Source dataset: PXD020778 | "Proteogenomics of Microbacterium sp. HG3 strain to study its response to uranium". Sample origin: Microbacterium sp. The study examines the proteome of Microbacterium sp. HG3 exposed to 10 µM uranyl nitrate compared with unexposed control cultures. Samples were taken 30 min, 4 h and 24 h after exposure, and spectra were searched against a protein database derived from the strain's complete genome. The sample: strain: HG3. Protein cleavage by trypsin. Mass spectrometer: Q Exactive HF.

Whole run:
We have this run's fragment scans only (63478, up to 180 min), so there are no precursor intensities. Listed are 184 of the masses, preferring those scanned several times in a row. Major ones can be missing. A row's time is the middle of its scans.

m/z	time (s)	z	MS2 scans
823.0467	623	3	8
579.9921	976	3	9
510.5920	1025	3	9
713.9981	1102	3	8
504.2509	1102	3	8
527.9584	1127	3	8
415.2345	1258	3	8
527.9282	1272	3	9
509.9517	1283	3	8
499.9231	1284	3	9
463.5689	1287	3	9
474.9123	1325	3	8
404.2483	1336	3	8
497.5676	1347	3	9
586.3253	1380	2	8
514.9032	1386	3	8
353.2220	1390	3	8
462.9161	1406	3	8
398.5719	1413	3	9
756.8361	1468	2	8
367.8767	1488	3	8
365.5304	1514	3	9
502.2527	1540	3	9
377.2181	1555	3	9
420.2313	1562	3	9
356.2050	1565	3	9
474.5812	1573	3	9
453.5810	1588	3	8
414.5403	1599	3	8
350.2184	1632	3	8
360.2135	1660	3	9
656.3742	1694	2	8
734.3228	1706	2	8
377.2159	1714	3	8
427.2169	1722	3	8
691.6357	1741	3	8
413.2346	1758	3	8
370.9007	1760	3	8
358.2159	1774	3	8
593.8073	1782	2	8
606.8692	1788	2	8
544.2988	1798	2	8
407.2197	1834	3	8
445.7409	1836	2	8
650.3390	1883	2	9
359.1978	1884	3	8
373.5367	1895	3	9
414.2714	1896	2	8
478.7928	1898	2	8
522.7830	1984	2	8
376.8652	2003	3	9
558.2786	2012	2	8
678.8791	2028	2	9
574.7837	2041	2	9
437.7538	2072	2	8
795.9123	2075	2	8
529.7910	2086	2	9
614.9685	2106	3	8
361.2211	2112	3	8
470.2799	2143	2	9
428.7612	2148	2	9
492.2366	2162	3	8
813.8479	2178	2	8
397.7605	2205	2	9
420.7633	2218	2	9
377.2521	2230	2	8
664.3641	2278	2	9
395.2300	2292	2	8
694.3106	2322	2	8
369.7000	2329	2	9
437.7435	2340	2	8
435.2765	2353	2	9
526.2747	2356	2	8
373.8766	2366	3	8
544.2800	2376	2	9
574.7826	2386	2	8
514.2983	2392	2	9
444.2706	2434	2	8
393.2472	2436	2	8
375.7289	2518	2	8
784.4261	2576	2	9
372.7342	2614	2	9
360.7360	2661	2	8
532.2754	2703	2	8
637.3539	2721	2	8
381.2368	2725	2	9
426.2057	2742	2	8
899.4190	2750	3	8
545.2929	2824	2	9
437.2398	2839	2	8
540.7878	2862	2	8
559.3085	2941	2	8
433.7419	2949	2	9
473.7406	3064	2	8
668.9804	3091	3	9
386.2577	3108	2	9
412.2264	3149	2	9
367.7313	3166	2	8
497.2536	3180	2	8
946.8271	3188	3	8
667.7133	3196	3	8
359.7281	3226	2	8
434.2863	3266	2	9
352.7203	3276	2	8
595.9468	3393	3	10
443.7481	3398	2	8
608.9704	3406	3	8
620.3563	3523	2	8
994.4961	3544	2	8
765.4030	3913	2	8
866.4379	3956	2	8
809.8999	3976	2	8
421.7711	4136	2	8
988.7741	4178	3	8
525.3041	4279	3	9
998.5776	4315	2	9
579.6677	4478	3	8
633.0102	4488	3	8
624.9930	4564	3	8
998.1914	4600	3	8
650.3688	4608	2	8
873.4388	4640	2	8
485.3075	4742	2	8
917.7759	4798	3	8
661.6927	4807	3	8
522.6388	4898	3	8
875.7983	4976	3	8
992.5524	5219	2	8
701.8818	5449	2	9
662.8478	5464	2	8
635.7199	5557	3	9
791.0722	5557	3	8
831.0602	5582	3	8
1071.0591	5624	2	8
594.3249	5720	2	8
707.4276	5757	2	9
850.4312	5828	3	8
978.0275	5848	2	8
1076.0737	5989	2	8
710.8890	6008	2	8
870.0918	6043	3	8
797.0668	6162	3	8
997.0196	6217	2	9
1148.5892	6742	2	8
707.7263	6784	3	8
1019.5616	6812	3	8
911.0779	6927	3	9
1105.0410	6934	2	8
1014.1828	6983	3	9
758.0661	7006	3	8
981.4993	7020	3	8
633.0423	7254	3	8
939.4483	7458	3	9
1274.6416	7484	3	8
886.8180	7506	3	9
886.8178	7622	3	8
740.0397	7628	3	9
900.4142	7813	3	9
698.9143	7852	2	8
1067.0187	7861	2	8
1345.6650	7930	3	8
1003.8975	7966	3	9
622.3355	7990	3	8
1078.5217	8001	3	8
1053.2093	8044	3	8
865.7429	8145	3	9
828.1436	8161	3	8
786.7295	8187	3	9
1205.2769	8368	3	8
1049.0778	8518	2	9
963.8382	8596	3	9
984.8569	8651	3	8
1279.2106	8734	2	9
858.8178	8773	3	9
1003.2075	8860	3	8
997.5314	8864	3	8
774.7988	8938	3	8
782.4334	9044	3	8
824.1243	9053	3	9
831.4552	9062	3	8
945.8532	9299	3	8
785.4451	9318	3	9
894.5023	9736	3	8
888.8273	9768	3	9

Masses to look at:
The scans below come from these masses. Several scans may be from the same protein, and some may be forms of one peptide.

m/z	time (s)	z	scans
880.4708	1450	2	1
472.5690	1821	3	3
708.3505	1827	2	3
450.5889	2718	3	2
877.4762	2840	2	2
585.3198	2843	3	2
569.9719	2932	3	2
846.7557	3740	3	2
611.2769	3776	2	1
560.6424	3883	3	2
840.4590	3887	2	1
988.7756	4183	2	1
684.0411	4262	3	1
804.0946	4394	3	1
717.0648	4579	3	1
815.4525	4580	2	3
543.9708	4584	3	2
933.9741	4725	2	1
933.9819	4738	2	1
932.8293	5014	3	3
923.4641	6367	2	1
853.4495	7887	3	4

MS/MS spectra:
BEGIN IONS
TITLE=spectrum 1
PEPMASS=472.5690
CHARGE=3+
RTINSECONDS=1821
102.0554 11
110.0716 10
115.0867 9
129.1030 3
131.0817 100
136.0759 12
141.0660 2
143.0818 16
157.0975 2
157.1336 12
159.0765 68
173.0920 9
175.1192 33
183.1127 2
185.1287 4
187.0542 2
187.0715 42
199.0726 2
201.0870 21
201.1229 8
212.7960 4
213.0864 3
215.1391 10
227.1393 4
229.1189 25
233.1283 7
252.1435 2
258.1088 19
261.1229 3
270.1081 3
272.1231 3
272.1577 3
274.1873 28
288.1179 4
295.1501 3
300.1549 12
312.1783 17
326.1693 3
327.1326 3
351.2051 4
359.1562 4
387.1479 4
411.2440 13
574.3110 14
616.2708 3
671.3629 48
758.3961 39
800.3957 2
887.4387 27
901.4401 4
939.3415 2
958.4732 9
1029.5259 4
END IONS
Fragment annotation:
immonium E	102.0554
immonium H	110.0716
internal AA-CO	115.0867
a2+	131.0817
immonium Y	136.0759
b2-H2O+	141.0660
internal AA	143.0818
internal AI-CO	157.1336
b2+	159.0765
internal AE-CO	173.0920
y1+	175.1192
internal AI	185.1287
internal DA	187.0715
internal AE	201.0870
internal ID-CO	201.1229
internal ID	229.1189
internal PY-CO	233.1283
internal DAA	258.1088
internal PY	261.1229
internal AES-H2O	270.1081
internal AAE	272.1231
b3+	272.1577
internal AES	288.1179
y2-NH3+	295.1501
internal AID	300.1549
y2+	312.1783
internal AAES	359.1562
y3+	411.2440
y4+	574.3110
y5+	671.3629
y6+	758.3961
y7+	887.4387
y8+	958.4732
ID: SAIDAAESPYVHR [99%]

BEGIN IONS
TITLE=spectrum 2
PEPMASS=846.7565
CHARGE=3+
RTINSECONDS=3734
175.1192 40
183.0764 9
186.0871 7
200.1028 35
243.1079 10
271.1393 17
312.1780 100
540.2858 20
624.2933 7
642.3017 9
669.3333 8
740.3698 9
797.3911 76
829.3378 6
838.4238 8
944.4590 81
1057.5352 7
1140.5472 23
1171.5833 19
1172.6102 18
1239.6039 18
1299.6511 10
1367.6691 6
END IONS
Fragment annotation:
y1+	175.1192
b2-NH3+	183.0764
internal AN	186.0871
b2+	200.1028
internal GAN	243.1079
b3+	271.1393
y2+	312.1780
y4+	540.2858
b6-H2O+	624.2933
b6+	642.3017
y5+	669.3333
y6+	740.3698
y7+	797.3911
b8+	838.4238
y8+	944.4590
y9+	1057.5352
b12+	1140.5472
y10+	1171.5833
b13+	1239.6039
y12+	1299.6511
b15+	1367.6691
ID: AQAFSHPVSTGGVGANLFGAELDHR [99%]

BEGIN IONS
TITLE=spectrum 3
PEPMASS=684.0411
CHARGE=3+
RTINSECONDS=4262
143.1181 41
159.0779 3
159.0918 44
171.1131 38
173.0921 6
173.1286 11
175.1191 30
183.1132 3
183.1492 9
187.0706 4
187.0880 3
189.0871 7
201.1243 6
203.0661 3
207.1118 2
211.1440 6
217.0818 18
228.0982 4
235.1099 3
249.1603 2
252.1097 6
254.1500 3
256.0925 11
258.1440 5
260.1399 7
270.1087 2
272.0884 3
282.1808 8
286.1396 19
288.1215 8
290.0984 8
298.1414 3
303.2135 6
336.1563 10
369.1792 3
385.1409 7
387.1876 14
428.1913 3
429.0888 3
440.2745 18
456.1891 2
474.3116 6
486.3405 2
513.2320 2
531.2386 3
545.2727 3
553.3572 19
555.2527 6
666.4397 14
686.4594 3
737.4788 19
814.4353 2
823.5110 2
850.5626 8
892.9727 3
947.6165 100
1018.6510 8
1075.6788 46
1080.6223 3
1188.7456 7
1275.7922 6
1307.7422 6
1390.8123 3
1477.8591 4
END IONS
Fragment annotation:
a2+	143.1181
internal AD-CO	159.0779
immonium W	159.0918
b2+	171.1131
internal SL-CO	173.1286
y1+	175.1191
internal SL-H2O	183.1132
internal PL-CO	183.1492
internal AD	187.0706
internal DT-CO	189.0871
internal SL	201.1243
internal SD	203.0661
internal PL	211.1440
internal DT	217.0818
a3+	258.1440
internal ADT-H2O	270.1087
internal SDS-H2O	272.0884
internal APL	282.1808
b3+	286.1396
internal ADT	288.1215
internal SDS	290.0984
y2+	303.2135
b4-H2O+	369.1792
b4+	387.1876
y3+	440.2745
y8++	474.3116
y4+	553.3572
b5-H2O+	555.2527
y5+	666.4397
y6+	737.4788
y7+	850.5626
y8+	947.6165
y9+	1018.6510
y10+	1075.6788
y12+	1275.7922
y13+	1390.8123
y14+	1477.8591
ID: VADTWSDSLGAPLAIIHKR [99%]
Protein: Ribose-phosphate diphosphokinase (NMQ05_06000, A0ACD4B9B2, Microbacterium maritypicum)

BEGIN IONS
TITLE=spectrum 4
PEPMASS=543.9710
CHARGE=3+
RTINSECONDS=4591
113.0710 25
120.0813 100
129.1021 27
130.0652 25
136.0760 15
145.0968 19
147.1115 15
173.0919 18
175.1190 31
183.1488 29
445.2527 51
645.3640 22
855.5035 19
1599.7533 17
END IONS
Fragment annotation:
immonium F	120.0813
a2+	145.0968
b2+	173.0919
y1+	175.1190
y5+	445.2527
y7+	645.3640
y9+	855.5035
ID: TAEQVFVPLTVGGGVR [90%]
Protein: Imidazole glycerol phosphate synthase subunit HisF (hisF, A0ACD4BB62, Microbacterium maritypicum)

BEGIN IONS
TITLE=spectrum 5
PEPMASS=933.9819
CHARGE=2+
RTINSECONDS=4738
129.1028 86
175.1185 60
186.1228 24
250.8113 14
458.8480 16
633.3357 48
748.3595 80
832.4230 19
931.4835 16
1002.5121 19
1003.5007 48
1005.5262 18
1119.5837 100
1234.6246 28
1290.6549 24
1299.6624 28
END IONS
Fragment annotation:
y1+	175.1185
b5+	633.3357
b6+	748.3595
y12+	1234.6246
ID: LTRFDDAITTALSETGR [60%]; alternatively anything else [40%]

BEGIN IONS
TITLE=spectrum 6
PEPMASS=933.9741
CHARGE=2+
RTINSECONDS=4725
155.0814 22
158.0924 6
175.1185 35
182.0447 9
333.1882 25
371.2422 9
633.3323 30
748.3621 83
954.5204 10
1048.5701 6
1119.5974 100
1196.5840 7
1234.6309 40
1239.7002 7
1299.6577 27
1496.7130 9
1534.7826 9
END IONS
Fragment annotation:
y1-NH3+	158.0924
y1+	175.1185
y3+	333.1882
b3+	371.2422
b5+	633.3323
b6+	748.3621
y10+	1048.5701
y11+	1119.5974
y12+	1234.6309
y14+	1496.7130
b14+	1534.7826
ID: LTRFDDAITTALSETGR [90%]

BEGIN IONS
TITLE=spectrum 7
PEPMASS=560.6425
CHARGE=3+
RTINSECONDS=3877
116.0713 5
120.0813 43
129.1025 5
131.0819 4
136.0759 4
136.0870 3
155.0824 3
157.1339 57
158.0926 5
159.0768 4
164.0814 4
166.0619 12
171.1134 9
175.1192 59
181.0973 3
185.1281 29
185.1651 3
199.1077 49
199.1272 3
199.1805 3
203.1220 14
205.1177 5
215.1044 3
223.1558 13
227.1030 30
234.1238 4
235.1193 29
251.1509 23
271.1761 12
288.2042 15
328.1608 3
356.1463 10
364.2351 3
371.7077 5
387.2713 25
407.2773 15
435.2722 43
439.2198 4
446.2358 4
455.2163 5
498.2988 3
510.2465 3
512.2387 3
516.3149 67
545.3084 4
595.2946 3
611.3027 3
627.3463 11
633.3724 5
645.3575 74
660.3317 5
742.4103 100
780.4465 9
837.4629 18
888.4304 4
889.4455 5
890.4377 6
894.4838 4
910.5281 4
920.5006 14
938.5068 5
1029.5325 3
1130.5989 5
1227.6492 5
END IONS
Fragment annotation:
immonium F	120.0813
internal GT-CO	131.0819
a2+	157.1339
y1-NH3+	158.0926
internal GT	159.0768
internal PT-CO	171.1134
y1+	175.1192
internal PT-H2O	181.0973
b2+	185.1281
internal PT	199.1077
internal IH-CO	223.1558
internal PE	227.1030
internal HP	235.1193
internal IH	251.1509
y2-NH3+	271.1761
y2+	288.2042
internal PEE	356.1463
internal LIH	364.2351
y6++	371.7077
y3+	387.2713
a4+	407.2773
b4+	435.2722
internal PEEV	455.2163
y4-H2O+	498.2988
y4+	516.3149
y5-H2O+	627.3463
b6+	633.3724
y5+	645.3575
y6+	742.4103
b7+	780.4465
b8+	837.4629
b9-H2O+	920.5006
b9+	938.5068
y9-H2O+	1029.5325
y11-H2O+	1227.6492
ID: ALIHPTFGTPEEVLR [99%]

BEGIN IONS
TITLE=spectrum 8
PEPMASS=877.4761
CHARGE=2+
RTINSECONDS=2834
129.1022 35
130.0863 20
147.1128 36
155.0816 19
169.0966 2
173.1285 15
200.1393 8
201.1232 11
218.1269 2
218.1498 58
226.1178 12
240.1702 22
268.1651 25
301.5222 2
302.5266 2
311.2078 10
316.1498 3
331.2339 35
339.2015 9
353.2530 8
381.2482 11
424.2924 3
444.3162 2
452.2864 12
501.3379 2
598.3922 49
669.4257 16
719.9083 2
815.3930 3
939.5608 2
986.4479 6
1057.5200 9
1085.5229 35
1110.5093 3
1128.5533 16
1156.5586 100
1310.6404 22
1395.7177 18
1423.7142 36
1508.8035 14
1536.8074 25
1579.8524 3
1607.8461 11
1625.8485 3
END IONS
Fragment annotation:
y1-H2O+	129.1022
y1-NH3+	130.0863
y1+	147.1128
internal PG	155.0816
internal AP	169.0966
a2+	173.1285
y2-H2O+	200.1393
b2+	201.1232
y2+	218.1498
internal APG	226.1178
internal VAP	268.1651
b3+	316.1498
y3+	331.2339
internal APGI	339.2015
internal PGII	381.2482
y4+	444.3162
internal PGIIA	452.2864
y5+	501.3379
y6+	598.3922
y7+	669.4257
y14++	719.9083
b7+	815.3930
y10+	939.5608
b9+	986.4479
a10+	1057.5200
b10+	1085.5229
b11+	1156.5586
b13+	1310.6404
a14+	1395.7177
b14+	1423.7142
a15+	1508.8035
b15+	1536.8074
a16+	1579.8524
b16+	1607.8461
ID: TVDLDRDNGVAPGIIAK [99%]
Protein: Ribose-phosphate diphosphokinase (NMQ05_06000, A0ACD4B9B2, Microbacterium maritypicum)

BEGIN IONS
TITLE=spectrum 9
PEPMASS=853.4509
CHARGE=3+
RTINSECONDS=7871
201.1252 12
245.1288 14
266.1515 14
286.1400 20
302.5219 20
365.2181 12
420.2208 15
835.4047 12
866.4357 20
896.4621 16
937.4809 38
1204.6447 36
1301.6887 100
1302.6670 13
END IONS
Fragment annotation:
internal SL	201.1252
y2-NH3+	245.1288
internal PPA	266.1515
internal VPPA	365.2181
y4+	420.2208
y8+	866.4357
b10-H2O+	896.4621
y9+	937.4809
y12+	1204.6447
y13+	1301.6887
ID: QVASLGGDVSPFVPPAVAAFLDTGSR [60%]; alternatively anything else [40%]

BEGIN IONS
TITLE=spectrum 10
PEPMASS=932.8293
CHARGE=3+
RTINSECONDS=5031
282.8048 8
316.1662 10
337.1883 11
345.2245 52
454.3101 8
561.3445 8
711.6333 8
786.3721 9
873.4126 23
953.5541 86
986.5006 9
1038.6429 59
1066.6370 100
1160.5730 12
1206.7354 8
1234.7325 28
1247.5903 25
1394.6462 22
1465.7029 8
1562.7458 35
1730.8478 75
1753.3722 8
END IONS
Fragment annotation:
internal PAF	316.1662
internal PAPA	337.1883
y3+	345.2245
b4+	454.3101
y6+	786.3721
y7+	873.4126
b10+	953.5541
y8+	986.5006
a11+	1038.6429
b11+	1066.6370
y10+	1160.5730
a13+	1206.7354
b13+	1234.7325
y11+	1247.5903
y12+	1394.6462
y13+	1465.7029
y14+	1562.7458
y16+	1730.8478
ID: RVVVTAAQAGIPAPAFSSSLSYYDGIR [90%]

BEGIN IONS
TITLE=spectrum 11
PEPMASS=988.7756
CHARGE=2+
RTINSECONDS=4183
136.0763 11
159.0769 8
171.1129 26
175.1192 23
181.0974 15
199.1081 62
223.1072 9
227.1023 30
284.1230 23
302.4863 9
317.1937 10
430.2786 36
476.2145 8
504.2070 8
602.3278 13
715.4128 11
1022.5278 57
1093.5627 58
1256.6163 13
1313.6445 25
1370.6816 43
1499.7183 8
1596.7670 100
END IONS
Fragment annotation: no ion series assigned
ID: none found

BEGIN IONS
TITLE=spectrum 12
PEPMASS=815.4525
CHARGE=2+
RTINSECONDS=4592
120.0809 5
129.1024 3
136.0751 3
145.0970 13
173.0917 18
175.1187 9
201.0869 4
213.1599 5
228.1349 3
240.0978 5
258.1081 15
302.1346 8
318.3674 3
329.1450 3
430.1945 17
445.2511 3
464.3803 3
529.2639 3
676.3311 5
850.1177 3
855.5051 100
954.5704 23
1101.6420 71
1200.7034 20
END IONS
The same neutral mass as scan 4, at another charge and at about the same time. The peaks in common include scan 4's b2+, y1+, y5+ and y9+.
Fragment annotation:
immonium F	120.0809
a2+	145.0970
b2+	173.0917
y1+	175.1187
internal AE	201.0869
internal QV	228.1349
internal EQ-H2O	240.0978
internal EQ	258.1081
b3+	302.1346
internal AEQ	329.1450
b4+	430.1945
y5+	445.2511
b5+	529.2639
b6+	676.3311
y9+	855.5051
y10+	954.5704
y11+	1101.6420
y12+	1200.7034
ID: TAEQVFVPLTVGGGVR [99%]
Protein: Imidazole glycerol phosphate synthase subunit HisF (hisF, A0ACD4BB62, Microbacterium maritypicum)

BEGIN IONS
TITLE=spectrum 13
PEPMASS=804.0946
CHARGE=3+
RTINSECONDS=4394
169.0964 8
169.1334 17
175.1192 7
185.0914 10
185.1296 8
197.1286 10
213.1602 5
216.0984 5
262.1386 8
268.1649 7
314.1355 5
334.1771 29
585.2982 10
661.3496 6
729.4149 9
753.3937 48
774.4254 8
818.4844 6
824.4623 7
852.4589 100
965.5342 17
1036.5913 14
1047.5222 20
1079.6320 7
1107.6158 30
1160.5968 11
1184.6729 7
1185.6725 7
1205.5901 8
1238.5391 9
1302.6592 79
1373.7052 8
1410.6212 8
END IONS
Fragment annotation: no ion series assigned
ID: no peptide assigned

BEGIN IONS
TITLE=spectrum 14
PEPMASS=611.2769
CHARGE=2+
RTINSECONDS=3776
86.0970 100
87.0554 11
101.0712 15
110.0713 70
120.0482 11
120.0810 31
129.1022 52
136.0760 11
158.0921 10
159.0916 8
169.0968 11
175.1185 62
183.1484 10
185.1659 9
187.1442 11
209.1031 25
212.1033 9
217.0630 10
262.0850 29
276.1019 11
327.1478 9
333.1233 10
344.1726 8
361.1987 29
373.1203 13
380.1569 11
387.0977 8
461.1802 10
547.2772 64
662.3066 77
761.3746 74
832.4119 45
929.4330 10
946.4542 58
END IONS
Fragment annotation:
immonium N	87.0554
a2+	101.0712
y1-NH3+	158.0921
immonium W	159.0916
y1+	175.1185
b3-CH4SO+	212.1033
internal M(ox)N	262.0850
b3+	276.1019
internal AM(ox)N	333.1233
y2-NH3+	344.1726
y2+	361.1987
b4-NH3+	373.1203
b5+	461.1802
y3+	547.2772
y4+	662.3066
y5+	761.3746
y6+	832.4119
y7-NH3+	929.4330
y7+	946.4542
ID: GAM(ox)NAVDWWR [99%]
Protein: Methionyl-tRNA formyltransferase (fmt, A0AAD3X869, Microbacterium maritypicum)

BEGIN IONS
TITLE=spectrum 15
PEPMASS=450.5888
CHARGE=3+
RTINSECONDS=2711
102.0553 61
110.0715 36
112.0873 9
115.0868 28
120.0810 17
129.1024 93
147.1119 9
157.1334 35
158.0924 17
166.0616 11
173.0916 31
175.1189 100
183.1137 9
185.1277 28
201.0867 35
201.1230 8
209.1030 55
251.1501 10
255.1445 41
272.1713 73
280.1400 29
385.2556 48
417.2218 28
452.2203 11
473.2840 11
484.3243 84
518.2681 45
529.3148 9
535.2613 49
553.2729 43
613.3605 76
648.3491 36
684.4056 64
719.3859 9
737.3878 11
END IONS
Fragment annotation:
immonium E	102.0553
immonium H	110.0715
immonium R-NH3	112.0873
internal LA-CO	157.1334
y1-NH3+	158.0924
internal AT	173.0916
y1+	175.1189
internal LA	185.1277
internal AE	201.0867
b2+	209.1030
y2-NH3+	255.1445
y2+	272.1713
b3+	280.1400
y3+	385.2556
b5+	452.2203
y4+	484.3243
b6-H2O+	535.2613
b6+	553.2729
y5+	613.3605
b7-H2O+	648.3491
y6+	684.4056
b8-H2O+	719.3859
b8+	737.3878
ID: AHATATLAEVLPR [99%]

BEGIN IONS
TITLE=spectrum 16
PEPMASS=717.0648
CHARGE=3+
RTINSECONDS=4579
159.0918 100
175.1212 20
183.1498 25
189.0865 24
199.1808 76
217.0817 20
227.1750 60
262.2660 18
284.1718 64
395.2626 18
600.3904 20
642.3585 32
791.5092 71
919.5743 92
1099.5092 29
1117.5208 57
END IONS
Fragment annotation:
immonium W	159.0918
internal DT-CO	189.0865
internal II-CO	199.1808
internal DT	217.0817
internal II	227.1750
y2+	284.1718
internal PLAI	395.2626
b6+	642.3585
y7+	791.5092
y9+	919.5743
b10-H2O+	1099.5092
b10+	1117.5208
ID: VRVADTWSDSLGAPLAIIHK [90%]
Protein: Ribose-phosphate diphosphokinase (NMQ05_06000, A0ACD4B9B2, Microbacterium maritypicum)

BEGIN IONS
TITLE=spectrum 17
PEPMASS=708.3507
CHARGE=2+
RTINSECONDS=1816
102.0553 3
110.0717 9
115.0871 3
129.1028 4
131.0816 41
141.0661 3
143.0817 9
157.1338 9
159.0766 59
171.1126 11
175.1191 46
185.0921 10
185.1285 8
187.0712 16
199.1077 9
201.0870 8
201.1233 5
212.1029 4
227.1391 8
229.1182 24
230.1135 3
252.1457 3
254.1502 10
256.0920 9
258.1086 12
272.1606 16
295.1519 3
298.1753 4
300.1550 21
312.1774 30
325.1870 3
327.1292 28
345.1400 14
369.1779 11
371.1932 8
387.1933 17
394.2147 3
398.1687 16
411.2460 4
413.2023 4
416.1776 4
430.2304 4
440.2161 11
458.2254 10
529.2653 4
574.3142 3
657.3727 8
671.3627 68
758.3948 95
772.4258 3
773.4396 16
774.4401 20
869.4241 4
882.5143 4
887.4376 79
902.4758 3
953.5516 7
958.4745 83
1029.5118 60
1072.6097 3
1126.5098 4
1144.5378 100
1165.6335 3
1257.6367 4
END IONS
The same neutral mass as scan 1, in a different charge state and at about the same time. The peaks in common include scan 1's y1+, y2+, y3+, y4+, y5+, y6+, y7+ and y8+.
Fragment annotation:
immonium E	102.0553
immonium H	110.0717
internal AA-CO	115.0871
a2+	131.0816
b2-H2O+	141.0661
internal AA	143.0817
internal AI-CO	157.1338
b2+	159.0766
y1+	175.1191
internal SP	185.0921
internal AI	185.1285
internal DA	187.0712
internal AE	201.0870
internal ID-CO	201.1233
internal ID	229.1182
b3-H2O+	254.1502
internal DAA	258.1086
b3+	272.1606
y2-NH3+	295.1519
internal AID	300.1550
y2+	312.1774
b4-H2O+	369.1779
internal AIDA	371.1932
y3+	411.2460
a5+	430.2304
b5-H2O+	440.2161
b5+	458.2254
b6+	529.2653
y4+	574.3142
y5+	671.3627
y6+	758.3948
y7-H2O+	869.4241
y7+	887.4376
y8+	958.4745
y9+	1029.5118
y10+	1144.5378
ID: SAIDAAESPYVHR [99%]

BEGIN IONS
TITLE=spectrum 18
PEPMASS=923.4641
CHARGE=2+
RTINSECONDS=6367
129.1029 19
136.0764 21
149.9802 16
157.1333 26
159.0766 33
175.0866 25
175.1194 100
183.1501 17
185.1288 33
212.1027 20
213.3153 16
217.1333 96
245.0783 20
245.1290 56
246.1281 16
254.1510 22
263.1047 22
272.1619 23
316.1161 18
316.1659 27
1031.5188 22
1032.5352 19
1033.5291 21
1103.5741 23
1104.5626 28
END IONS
Fragment annotation: no ion series assigned
ID: unassigned

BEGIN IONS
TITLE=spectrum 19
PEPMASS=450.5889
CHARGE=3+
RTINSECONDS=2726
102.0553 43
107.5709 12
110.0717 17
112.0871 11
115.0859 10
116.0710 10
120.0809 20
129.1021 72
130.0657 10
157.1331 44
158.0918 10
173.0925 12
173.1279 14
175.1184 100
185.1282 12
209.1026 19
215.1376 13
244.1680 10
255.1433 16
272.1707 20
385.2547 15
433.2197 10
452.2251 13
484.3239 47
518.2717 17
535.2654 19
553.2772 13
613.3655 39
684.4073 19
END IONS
The same precursor as scan 15 and at about the same time. Shared peaks include that scan's b5+, b6+, y1+, y2+, y3+, y4+, y5+ and y6+.
Fragment annotation:
immonium E	102.0553
immonium H	110.0717
immonium R-NH3	112.0871
internal LA-CO	157.1331
y1-NH3+	158.0918
internal AT	173.0925
y1+	175.1184
internal LA	185.1282
b2+	209.1026
internal TL	215.1376
y2-NH3+	255.1433
y2+	272.1707
y3+	385.2547
b5+	452.2251
y4+	484.3239
b6-H2O+	535.2654
b6+	553.2772
y5+	613.3655
y6+	684.4073
ID: AHATATLAEVLPR [99%]

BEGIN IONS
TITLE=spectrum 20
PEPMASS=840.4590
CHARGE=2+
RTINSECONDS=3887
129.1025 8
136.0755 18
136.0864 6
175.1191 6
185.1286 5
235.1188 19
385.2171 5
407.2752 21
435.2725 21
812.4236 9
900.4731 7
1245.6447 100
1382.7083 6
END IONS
Same neutral mass as scan 7, at another charge and at about the same time. The peaks in common include scan 7's b2+, b4+ and y1+.
Fragment annotation:
y1+	175.1191
b2+	185.1286
internal HP	235.1188
a4+	407.2752
b4+	435.2725
y8+	900.4731
y11+	1245.6447
y12+	1382.7083
ID: ALIHPTFGTPEEVLR [90%]

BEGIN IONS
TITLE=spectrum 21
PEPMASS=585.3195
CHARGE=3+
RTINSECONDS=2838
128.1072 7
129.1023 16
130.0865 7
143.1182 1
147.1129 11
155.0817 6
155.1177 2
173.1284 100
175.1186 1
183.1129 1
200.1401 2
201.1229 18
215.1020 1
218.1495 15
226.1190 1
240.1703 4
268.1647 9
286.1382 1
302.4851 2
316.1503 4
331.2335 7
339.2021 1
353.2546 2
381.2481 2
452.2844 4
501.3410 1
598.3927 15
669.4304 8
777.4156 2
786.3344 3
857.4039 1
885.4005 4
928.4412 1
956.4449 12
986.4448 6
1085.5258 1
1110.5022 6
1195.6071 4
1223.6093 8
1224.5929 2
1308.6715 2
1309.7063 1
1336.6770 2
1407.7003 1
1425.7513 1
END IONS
The same neutral mass as scan 8, at another charge and at about the same time. Recurring here: scan 8's b9+, b10+, y1+, y2+, y3+, y5+, y6+ and y7+.
Fragment annotation:
y1-H2O+	129.1023
y1-NH3+	130.0865
y1+	147.1129
internal PG	155.0817
a2+	173.1284
b2-H2O+	183.1129
y2-H2O+	200.1401
b2+	201.1229
internal VD	215.1020
y2+	218.1495
internal APG	226.1190
internal VAP	268.1647
b3+	316.1503
y3+	331.2335
internal APGI	339.2021
internal PGII	381.2481
internal PGIIA	452.2844
y5+	501.3410
y6+	598.3927
y7+	669.4304
y15++	777.4156
b9+	986.4448
b10+	1085.5258
ID: TVDLDRDNGVAPGIIAK [99%]
Protein: Ribose-phosphate diphosphokinase (NMQ05_06000, A0ACD4B9B2, Microbacterium maritypicum)

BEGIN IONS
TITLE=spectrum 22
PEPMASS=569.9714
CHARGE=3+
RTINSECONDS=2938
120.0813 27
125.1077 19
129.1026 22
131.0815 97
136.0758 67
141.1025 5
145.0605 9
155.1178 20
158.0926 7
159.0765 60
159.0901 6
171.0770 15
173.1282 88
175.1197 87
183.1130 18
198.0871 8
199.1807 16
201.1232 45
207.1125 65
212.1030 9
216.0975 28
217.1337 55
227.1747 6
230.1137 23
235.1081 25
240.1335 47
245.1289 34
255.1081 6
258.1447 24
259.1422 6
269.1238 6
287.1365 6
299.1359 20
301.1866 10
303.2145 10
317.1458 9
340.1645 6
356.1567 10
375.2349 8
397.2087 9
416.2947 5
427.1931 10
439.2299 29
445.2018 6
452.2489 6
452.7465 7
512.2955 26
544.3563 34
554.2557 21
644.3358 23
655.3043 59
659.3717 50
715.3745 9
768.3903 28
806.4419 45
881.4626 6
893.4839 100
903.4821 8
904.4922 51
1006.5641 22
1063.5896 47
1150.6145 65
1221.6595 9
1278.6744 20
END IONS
Fragment annotation:
immonium F	120.0813
internal TG-CO	131.0815
internal SG	145.0605
y1-NH3+	158.0926
internal TG	159.0765
a2+	173.1282
y1+	175.1197
b2-H2O+	183.1130
internal SGA-H2O	198.0871
b2+	201.1232
internal SF-CO	207.1125
internal GAT-H2O	212.1030
internal SGA	216.0975
internal GAT	230.1137
internal SF	235.1081
b3-H2O+	240.1335
b3+	258.1447
internal GATG	287.1365
y2+	303.2145
internal SGAT	317.1458
y3+	416.2947
y4+	544.3563
y5+	659.3717
y6+	806.4419
y7+	893.4839
y8+	1006.5641
y9+	1063.5896
y10+	1150.6145
y11+	1221.6595
y12+	1278.6744
ID: LSGATGASGLSFDQLKR [99%]

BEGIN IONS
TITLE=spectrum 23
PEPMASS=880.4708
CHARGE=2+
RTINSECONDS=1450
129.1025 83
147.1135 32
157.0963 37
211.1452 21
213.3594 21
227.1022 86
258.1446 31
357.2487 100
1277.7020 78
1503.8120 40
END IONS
Fragment annotation:
a2+	129.1025
y1+	147.1135
b2+	157.0963
internal PL	211.1452
internal PE	227.1022
b3+	258.1446
y3+	357.2487
ID: GVTPEPGAHTTVAGQPLK [60%]; alternatively anything else [40%]
Protein: Methionyl-tRNA formyltransferase (fmt, A0AAD3X869, Microbacterium maritypicum), if the peptide is right

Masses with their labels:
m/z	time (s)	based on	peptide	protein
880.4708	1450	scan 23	GVTPEPGAHTTVAGQPLK (uncertain)	fmt, if the peptide is right
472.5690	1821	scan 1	SAIDAAESPYVHR	-
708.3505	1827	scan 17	SAIDAAESPYVHR	-
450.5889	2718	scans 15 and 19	AHATATLAEVLPR	-
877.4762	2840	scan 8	TVDLDRDNGVAPGIIAK	Ribose-phosphate diphosphokinase (A0ACD4B9B2)
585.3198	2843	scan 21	TVDLDRDNGVAPGIIAK	Ribose-phosphate diphosphokinase (A0ACD4B9B2)
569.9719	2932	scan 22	LSGATGASGLSFDQLKR	-
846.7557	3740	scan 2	AQAFSHPVSTGGVGANLFGAELDHR	-
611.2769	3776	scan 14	GAM(ox)NAVDWWR	fmt
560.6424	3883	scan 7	ALIHPTFGTPEEVLR	-
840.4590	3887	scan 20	ALIHPTFGTPEEVLR	-
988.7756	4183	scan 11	unassigned	-
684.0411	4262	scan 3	VADTWSDSLGAPLAIIHKR	Ribose-phosphate diphosphokinase (A0ACD4B9B2)
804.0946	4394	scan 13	unassigned	-
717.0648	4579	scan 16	VRVADTWSDSLGAPLAIIHK	Ribose-phosphate diphosphokinase (A0ACD4B9B2)
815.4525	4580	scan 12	TAEQVFVPLTVGGGVR	hisF
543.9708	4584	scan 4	TAEQVFVPLTVGGGVR	hisF
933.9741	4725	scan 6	LTRFDDAITTALSETGR	-
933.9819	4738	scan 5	LTRFDDAITTALSETGR (uncertain)	-
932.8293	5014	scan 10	RVVVTAAQAGIPAPAFSSSLSYYDGIR	-
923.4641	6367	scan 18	unassigned	-
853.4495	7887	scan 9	QVASLGGDVSPFVPPAVAAFLDTGSR (uncertain)	-

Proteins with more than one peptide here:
- Scans 3, 8, 16 and 21: 3 peptides of Ribose-phosphate diphosphokinase (NMQ05_06000, A0ACD4B9B2, Microbacterium maritypicum). These scans cover residues 7-23 and 201-221 of its 344 residues.